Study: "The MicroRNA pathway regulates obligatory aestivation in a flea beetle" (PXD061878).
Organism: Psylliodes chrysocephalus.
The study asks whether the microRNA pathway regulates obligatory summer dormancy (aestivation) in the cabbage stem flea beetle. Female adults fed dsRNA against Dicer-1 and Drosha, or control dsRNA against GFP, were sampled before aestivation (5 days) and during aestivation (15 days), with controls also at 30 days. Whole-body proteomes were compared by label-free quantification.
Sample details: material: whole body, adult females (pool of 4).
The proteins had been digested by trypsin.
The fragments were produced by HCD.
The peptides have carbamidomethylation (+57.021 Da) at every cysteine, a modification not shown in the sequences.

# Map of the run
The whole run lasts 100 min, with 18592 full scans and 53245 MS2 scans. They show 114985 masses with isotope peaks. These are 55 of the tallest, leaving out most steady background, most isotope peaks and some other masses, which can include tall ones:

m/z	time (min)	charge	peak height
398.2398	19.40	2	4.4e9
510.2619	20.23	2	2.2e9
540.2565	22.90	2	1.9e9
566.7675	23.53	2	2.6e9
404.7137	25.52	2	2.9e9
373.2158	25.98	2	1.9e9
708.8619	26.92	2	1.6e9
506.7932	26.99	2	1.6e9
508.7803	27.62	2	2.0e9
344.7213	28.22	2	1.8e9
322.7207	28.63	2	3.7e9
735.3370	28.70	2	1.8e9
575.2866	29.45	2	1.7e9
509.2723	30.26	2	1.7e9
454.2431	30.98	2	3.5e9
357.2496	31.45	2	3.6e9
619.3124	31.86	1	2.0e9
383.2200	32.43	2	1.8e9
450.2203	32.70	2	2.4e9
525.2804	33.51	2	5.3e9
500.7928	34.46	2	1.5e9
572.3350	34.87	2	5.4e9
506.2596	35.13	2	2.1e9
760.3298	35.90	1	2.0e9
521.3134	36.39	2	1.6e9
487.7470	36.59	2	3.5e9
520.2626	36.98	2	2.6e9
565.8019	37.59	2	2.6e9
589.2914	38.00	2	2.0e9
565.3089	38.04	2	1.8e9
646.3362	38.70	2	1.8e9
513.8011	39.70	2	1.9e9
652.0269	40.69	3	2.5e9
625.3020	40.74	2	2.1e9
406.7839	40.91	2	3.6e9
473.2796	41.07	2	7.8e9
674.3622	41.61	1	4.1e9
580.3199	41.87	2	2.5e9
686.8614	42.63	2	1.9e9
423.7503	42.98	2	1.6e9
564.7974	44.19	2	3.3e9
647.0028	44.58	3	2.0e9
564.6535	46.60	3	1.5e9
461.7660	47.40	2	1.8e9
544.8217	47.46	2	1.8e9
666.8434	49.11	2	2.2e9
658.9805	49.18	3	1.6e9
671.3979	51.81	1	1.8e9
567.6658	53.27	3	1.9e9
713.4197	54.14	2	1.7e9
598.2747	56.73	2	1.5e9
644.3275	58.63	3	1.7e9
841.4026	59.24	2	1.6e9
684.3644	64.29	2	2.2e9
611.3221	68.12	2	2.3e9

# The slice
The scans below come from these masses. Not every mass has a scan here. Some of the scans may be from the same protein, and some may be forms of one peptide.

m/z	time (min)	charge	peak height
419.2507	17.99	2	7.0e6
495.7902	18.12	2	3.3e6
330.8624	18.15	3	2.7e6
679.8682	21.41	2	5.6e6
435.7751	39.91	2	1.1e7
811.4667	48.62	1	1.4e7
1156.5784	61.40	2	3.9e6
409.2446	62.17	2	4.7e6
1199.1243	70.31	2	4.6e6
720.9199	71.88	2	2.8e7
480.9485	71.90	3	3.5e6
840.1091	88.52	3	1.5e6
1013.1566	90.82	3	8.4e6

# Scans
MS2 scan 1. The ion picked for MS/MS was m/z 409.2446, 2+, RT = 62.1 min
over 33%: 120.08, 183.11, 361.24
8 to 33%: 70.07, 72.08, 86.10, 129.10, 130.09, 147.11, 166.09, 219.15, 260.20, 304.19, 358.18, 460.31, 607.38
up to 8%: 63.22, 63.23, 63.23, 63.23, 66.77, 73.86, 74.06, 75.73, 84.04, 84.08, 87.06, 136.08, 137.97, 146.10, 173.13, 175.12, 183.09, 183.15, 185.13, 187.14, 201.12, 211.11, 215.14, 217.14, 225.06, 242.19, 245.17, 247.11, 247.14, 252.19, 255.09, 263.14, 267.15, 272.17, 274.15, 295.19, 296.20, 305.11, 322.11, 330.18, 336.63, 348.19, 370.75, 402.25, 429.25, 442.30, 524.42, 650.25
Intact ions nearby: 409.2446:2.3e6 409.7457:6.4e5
Best match: (pyro)-QVFVTLK (fair)
Protein: Glutamate synthase [NADH] (PSYICH_LOCUS5645, A0A9P0GCQ0), if the peptide is right
Fragment ions: 120.08 imm(F), 361.24 y3, 183.11 a2, 147.11 y1, 72.08 imm(V), 86.10 imm(L/I), 219.15 internal VF-CO, 460.31 y4, 304.19 y5^2, 260.20 y2, 129.10 y1-H2O, 607.38 y5, 358.18 b3, 130.09 y1-NH3, 187.14 internal TL-CO, 247.14 internal VF, 84.08 imm(K-NH3), 211.11 b2, 215.14 internal TL, 201.12 internal VT, 348.19 internal FVT, 84.04 a1, 330.18 a3, 173.13 internal VT-CO, 295.19 y5-H2O^2, 442.30 y4-H2O, 242.19 y2-H2O, 74.06 imm(T)

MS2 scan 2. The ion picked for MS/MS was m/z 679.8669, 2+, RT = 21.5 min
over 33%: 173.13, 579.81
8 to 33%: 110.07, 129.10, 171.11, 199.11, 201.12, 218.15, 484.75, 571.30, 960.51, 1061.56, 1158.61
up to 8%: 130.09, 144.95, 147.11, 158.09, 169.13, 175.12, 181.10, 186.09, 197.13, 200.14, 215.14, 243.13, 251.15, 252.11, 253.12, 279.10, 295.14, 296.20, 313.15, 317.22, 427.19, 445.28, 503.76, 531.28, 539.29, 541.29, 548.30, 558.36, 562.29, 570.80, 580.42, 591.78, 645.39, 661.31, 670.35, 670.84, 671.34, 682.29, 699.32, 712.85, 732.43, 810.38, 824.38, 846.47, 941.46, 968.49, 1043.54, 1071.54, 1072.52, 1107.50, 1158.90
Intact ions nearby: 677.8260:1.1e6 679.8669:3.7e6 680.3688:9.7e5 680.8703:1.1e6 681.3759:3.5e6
Best match: TVPTNNSSIGAVAK (firm)
Protein: Glutamate synthase [NADH] (PSYICH_LOCUS5645, A0A9P0GCQ0)
Fragment ions: 579.81 y12^2, 173.13 a2, 1158.61 y12, 960.51 y10, 571.30 y12-NH3^2, 199.11 internal PT, 129.10 y1-H2O, 171.11 internal IG, 201.12 b2, 1061.56 y11, 218.15 y2, 147.11 y1, 445.28 y5, 570.80 y12-H2O^2, 732.43 y8, 197.13 internal VP, 846.47 y9, 645.39 y7, 427.19 internal PTNN, 313.15 internal PTN, 317.22 y3, 558.36 y6, 295.14 internal PTN-H2O, 169.13 internal VP-CO, 130.09 y1-NH3, 531.28 y11^2, 200.14 y2-H2O, 1043.54 y11-H2O, 181.10 internal PT-H2O

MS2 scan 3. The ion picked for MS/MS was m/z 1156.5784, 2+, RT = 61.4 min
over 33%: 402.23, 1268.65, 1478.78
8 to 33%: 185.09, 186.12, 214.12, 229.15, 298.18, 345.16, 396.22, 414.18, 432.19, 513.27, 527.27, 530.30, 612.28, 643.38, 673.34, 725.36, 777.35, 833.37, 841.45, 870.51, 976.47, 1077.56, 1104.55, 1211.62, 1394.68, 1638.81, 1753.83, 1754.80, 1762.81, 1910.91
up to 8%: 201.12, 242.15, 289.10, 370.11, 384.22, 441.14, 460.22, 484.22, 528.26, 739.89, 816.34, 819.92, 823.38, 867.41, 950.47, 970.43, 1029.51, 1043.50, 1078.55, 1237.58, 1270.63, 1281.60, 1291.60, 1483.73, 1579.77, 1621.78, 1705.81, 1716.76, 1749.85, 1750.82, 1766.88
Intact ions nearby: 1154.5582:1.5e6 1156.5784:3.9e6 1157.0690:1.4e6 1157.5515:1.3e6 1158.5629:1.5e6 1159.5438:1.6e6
Best match: NVMSLQCPIGPEDNILQPSAK at M+1 (firm)
Protein: Glutamate synthase [NADH] (PSYICH_LOCUS5645, A0A9P0GCQ0)
Fragment ions: 402.23 y4, 1478.78 y14, 1268.65 y12, 214.12 b2, 1638.81 y15, 1211.62 y11, 833.37 b7, 527.27 b5-H2O, 414.18 b4-H2O, 186.12 a2, 345.16 b3, 432.19 b4, 185.09 internal PS, 643.38 y6, 513.27 y5-NH3, 530.30 y5, 673.34 b6, 870.51 y8, 1749.85 y16-NH3, 201.12 y2-NH3, 1766.88 y16, 819.92 y15^2, 460.22 internal MSLQ, 1043.50 b9, 816.34 b7-NH3, 384.22 y4-H2O, 739.89 y14^2, 289.10 internal QC, 242.15 internal LQ, 1621.78 y15-NH3

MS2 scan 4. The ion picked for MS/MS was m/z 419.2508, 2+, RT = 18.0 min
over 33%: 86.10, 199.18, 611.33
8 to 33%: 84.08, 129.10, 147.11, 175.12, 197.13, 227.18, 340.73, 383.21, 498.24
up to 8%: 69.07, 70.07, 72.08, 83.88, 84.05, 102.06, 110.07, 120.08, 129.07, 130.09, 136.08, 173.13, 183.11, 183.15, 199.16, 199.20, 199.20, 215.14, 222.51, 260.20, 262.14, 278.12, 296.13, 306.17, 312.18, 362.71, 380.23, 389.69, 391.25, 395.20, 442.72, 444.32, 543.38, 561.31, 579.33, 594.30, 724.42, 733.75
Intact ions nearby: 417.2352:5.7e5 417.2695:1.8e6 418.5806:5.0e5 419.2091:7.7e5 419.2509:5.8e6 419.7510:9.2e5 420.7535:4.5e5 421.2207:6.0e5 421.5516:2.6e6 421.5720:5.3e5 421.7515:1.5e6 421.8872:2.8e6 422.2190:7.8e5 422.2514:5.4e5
Best match: IILDAHR (firm)
Protein: Glutamate synthase [NADH] (PSYICH_LOCUS5645, A0A9P0GCQ0)
Fragment ions: 86.10 imm(L/I), 199.18 a2, 611.33 y5, 227.18 b2, 383.21 y3, 498.24 y4, 175.12 y1, 306.17 y5^2, 110.07 imm(H), 362.71 y6^2, 724.42 y6, 312.18 y2, 594.30 y5-NH3

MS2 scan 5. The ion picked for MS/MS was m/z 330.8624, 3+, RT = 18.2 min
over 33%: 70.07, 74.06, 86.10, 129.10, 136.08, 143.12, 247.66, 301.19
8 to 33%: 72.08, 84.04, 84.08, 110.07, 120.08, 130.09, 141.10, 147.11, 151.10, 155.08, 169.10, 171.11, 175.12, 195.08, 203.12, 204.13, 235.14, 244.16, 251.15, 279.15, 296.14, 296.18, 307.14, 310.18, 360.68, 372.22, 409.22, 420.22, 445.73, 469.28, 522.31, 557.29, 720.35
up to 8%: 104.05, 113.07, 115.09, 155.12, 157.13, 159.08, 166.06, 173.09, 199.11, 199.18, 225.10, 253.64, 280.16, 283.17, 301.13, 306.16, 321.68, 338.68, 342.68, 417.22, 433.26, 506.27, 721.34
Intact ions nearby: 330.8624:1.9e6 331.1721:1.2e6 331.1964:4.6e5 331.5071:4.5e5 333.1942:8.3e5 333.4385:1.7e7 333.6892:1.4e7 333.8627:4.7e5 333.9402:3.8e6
Best match: ASHLIPAPGK (firm)
Protein: Glutamate synthase [NADH] (PSYICH_LOCUS5645, A0A9P0GCQ0)
Fragment ions: 86.10 imm(L/I), 301.19 y3, 70.07 imm(P), 129.10 y1-H2O, 74.06 y1^2, 147.11 y1, 110.07 imm(H), 204.13 y2, 235.14 y5^2, 409.22 b4, 84.08 imm(K-NH3), 296.14 b3, 522.31 b5, 130.09 y1-NH3, 141.10 internal PA-CO, 469.28 y5, 151.10 y3^2, 372.22 y4, 169.10 internal PA, 251.15 internal HL, 155.08 internal PG, 310.18 b6^2, 159.08 b2, 225.10 internal SH, 283.17 y6-NH3^2

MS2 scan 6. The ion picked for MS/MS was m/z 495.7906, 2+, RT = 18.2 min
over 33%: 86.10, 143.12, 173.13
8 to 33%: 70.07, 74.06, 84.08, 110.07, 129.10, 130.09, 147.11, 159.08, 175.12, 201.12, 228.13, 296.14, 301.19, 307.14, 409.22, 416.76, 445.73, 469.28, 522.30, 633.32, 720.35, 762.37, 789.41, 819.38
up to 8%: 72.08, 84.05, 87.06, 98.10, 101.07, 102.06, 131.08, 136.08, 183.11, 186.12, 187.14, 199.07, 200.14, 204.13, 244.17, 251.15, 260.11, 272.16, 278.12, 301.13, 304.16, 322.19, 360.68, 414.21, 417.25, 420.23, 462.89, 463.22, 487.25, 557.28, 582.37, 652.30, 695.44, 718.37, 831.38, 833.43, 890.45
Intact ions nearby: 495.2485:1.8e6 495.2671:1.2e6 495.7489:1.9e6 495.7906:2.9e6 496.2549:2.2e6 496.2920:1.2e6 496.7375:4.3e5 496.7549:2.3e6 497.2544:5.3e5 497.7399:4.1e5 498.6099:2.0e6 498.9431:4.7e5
The same neutral mass as scan 5, at another charge and at about the same time. The peaks in common include scan 5's b2, b3, b4, b5, y1, y2, y3 and y5.
Best match: ASHLIPAPGK (firm)
Protein: Glutamate synthase [NADH] (PSYICH_LOCUS5645, A0A9P0GCQ0)
Fragment ions: 86.10 imm(L/I), 301.19 y3, 416.76 y8^2, 147.11 y1, 469.28 y5, 110.07 imm(H), 129.10 y1-H2O, 70.07 imm(P), 296.14 b3, 409.22 b4, 84.08 imm(K-NH3), 159.08 b2, 522.30 b5, 130.09 y1-NH3, 582.37 y6, 204.13 y2, 278.12 b3-H2O, 186.12 y2-H2O, 695.44 y7, 131.08 a2
Likely also present: TGIYHLCK [z=2] - 272.16 b3, 307.14 y2, 420.23 y3, 557.28 y4, 720.35 y5, 833.43 y6

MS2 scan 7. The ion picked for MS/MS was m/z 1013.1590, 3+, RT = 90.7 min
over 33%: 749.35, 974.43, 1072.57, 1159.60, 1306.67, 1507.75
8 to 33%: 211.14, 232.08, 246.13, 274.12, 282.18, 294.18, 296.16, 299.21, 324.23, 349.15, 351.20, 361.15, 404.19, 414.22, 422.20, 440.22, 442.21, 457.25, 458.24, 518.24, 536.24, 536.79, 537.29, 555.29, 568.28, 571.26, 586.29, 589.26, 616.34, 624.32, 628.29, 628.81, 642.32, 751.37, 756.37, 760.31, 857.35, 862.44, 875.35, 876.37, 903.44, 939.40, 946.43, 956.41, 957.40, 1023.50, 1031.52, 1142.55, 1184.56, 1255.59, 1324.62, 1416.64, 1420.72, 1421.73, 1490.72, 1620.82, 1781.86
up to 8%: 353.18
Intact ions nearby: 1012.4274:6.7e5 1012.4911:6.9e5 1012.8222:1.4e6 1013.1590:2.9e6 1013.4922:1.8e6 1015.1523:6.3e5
Best match: EALGSMGNDVPLACLSNFSPLLYEYFK at M+2 (firm)
Protein: Glutamate synthase [NADH] (PSYICH_LOCUS5645, A0A9P0GCQ0)
Fragment ions: 1072.57 y8, 1159.60 y9, 974.43 b10, 749.35 y5, 1306.67 y10, 1507.75 y12, 282.18 internal PLA, 956.41 b10-H2O, 211.14 internal PL, 1421.73 y11 isotope, 586.29 y4, 862.44 y6, 457.25 y3, 957.40 b10-NH3, 1420.72 y11, 294.18 y2, 875.35 b9, 1255.59 b13, 442.21 internal PLAC, 1031.52 y17^2, 440.22 b5-H2O, 555.29 internal PLACL, 537.29 y8^2 isotope, 246.13 internal CL-CO, 1620.82 y13, 1184.56 b12, 1490.72 y12-NH3, 536.79 y8^2, 296.16 b3-H2O, 274.12 internal CL, 232.08 internal AC, 946.43 a10, 857.35 b9-H2O, 324.23 internal PLL, 589.26 b6, 1324.62 y23-NH3^2, 571.26 b6-H2O, 349.15 internal SNF, 361.15 internal CLS, 568.28 y4-H2O, 353.18 b4-H2O

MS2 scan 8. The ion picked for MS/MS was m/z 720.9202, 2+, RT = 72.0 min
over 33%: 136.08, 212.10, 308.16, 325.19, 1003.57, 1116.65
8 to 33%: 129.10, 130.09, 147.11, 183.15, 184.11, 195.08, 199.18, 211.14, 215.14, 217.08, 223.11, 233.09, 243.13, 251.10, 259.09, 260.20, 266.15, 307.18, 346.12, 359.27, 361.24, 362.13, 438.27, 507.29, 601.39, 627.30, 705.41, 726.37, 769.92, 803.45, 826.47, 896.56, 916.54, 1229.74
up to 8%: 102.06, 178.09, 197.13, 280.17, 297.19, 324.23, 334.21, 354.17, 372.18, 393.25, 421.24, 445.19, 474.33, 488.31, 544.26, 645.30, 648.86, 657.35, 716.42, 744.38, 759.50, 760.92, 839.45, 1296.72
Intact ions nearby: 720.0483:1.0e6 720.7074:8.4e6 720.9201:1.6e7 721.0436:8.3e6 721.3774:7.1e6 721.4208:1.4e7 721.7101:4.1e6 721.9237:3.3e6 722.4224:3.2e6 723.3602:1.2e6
Best match: NPIISISDLEVLK (firm)
Protein: Glutamate synthase [NADH] (PSYICH_LOCUS5645, A0A9P0GCQ0)
Fragment ions: 325.19 b3, 1003.57 y9, 1116.65 y10, 308.16 b3-NH3, 212.10 b2, 803.45 y7, 147.11 y1, 183.15 internal PI-CO, 916.54 y8, 260.20 y2, 211.14 internal PI, 307.18 b3-H2O, 438.27 b4, 195.08 b2-NH3, 243.13 internal LE, 184.11 a2, 359.27 y3, 129.10 y1-H2O, 601.39 y5, 215.14 internal LE-CO, 1229.74 y11, 130.09 y1-NH3, 507.29 b5-H2O, 297.19 a3, 421.24 b4-NH3, 716.42 y6, 445.19 internal SDLE, 102.06 imm(E), 488.31 y4, 324.23 internal PII

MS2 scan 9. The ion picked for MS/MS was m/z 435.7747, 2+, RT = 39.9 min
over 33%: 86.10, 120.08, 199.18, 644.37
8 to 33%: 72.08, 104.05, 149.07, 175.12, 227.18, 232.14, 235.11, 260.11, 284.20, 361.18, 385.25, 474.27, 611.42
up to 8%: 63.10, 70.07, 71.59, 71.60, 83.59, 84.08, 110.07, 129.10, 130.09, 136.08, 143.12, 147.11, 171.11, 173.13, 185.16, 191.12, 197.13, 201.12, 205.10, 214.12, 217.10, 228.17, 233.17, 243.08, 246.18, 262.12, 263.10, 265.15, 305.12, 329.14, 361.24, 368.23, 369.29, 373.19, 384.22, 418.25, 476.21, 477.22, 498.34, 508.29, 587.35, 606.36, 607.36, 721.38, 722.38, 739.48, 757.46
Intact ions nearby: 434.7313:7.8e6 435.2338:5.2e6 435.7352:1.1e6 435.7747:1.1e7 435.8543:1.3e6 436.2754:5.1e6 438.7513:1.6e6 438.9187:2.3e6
Best match: LIGAILDR (fair)
Protein: Glutamate synthase [NADH] (PSYICH_LOCUS5645, A0A9P0GCQ0), if the peptide is right
Fragment ions: 86.10 imm(L/I), 199.18 a2, 644.37 y6, 227.18 b2, 284.20 b3, 175.12 y1, 143.12 internal IG-CO, 757.46 y7, 587.35 y5, 171.11 internal IG

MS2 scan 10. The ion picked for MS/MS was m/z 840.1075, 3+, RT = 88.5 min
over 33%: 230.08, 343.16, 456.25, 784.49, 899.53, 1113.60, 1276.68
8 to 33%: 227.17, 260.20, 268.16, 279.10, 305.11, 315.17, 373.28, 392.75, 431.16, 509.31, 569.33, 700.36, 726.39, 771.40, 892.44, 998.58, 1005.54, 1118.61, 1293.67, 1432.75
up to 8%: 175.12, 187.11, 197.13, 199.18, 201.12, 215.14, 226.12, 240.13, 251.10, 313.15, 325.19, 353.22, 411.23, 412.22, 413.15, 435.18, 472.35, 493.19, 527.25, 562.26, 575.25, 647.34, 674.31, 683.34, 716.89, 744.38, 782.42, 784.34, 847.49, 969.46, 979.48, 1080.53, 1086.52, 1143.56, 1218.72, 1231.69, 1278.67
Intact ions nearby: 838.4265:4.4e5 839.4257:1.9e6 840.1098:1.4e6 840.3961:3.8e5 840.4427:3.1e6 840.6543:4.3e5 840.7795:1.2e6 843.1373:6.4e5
Best match: DNILIMASEVGVYDVDPSQVILK (firm)
Protein: Glutamate synthase [NADH] (PSYICH_LOCUS5645, A0A9P0GCQ0)
Fragment ions: 784.49 y7, 343.16 b3, 230.08 b2, 899.53 y8, 456.25 b4, 1276.68 y11, 1113.60 y10, 998.58 y9, 1432.75 y13, 569.33 b5, 315.17 a3, 392.75 y7^2, 279.10 internal YD, 373.28 y3, 700.36 b6, 260.20 y2, 227.17 internal IL, 771.40 b7, 412.22 internal PSQV, 493.19 internal YDVD, 1143.56 b11, 716.89 y13^2, 313.15 internal PSQ, 199.18 internal IL-CO, 435.18 internal GVYD, 251.10 internal YD-CO, 969.46 b9-H2O, 472.35 y4, 683.34 b6-NH3

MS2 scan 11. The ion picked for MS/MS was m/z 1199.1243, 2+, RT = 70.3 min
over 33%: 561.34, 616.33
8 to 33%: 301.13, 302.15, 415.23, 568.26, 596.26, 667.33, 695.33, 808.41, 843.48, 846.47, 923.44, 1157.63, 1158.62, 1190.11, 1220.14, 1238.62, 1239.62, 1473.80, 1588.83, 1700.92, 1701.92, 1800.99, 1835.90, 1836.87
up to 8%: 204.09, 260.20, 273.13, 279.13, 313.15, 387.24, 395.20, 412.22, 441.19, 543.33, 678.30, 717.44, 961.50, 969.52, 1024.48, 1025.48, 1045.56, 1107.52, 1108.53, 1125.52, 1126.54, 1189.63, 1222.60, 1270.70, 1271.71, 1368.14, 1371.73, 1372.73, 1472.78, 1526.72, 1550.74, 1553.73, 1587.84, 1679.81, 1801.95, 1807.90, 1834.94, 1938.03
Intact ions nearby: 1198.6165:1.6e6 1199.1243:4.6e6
Best match: NWSAHVIDTTLPVDEGVPGFLK at M+2 (firm)
Protein: Glutamate synthase [NADH] (PSYICH_LOCUS5645, A0A9P0GCQ0)
Fragment ions: 561.34 y5, 695.33 b6, 1158.62 y11 isotope, 1701.92 y16 isotope, 596.26 b5, 1157.63 y11, 808.41 b7, 1239.62 b11 isotope, 846.47 y8, 302.15 internal PGF, 1238.62 b11, 1473.80 y14 isotope, 568.26 a5, 923.44 b8, 667.33 a6, 301.13 b2, 415.23 internal PGFL, 1700.92 y16, 441.19 b4-H2O, 717.44 y7, 1587.84 y15, 1108.53 b10-H2O isotope, 1271.71 y12 isotope, 1472.78 y14, 260.20 y2, 678.30 b6-NH3, 1025.48 b9 isotope, 961.50 y9, 1107.52 b10-H2O, 1024.48 b9, 1270.70 y12, 1125.52 b10, 395.20 internal SAHV, 273.13 a2

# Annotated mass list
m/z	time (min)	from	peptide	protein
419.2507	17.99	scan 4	IILDAHR	Glutamate synthase [NADH] (A0A9P0GCQ0)
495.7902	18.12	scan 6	ASHLIPAPGK	Glutamate synthase [NADH] (A0A9P0GCQ0)
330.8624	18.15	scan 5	ASHLIPAPGK	Glutamate synthase [NADH] (A0A9P0GCQ0)
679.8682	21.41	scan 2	TVPTNNSSIGAVAK	Glutamate synthase [NADH] (A0A9P0GCQ0)
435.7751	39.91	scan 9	LIGAILDR (uncertain)	Glutamate synthase [NADH] (A0A9P0GCQ0), if the peptide is right
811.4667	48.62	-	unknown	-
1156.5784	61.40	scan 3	NVMSLQCPIGPEDNILQPSAK at M+1	Glutamate synthase [NADH] (A0A9P0GCQ0)
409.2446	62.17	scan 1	(pyro)-QVFVTLK (uncertain)	Glutamate synthase [NADH] (A0A9P0GCQ0), if the peptide is right
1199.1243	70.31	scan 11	NWSAHVIDTTLPVDEGVPGFLK at M+2	Glutamate synthase [NADH] (A0A9P0GCQ0)
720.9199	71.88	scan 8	NPIISISDLEVLK	Glutamate synthase [NADH] (A0A9P0GCQ0)
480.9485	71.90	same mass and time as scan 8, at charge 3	NPIISISDLEVLK	Glutamate synthase [NADH] (A0A9P0GCQ0)
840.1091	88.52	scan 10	DNILIMASEVGVYDVDPSQVILK	Glutamate synthase [NADH] (A0A9P0GCQ0)
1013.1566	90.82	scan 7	EALGSMGNDVPLACLSNFSPLLYEYFK at M+2	Glutamate synthase [NADH] (A0A9P0GCQ0)

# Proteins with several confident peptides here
- Scans 2, 3, 4, 5, 6, 7, 8, 10 and 11: 8 peptides of Glutamate synthase [NADH] (PSYICH_LOCUS5645, A0A9P0GCQ0). These scans cover residues 39-45, 130-143, 176-185, 381-403, 498-524, 542-562, 571-583 and 589-610 of its 2038 residues. Scans 1 and 9 may belong here too.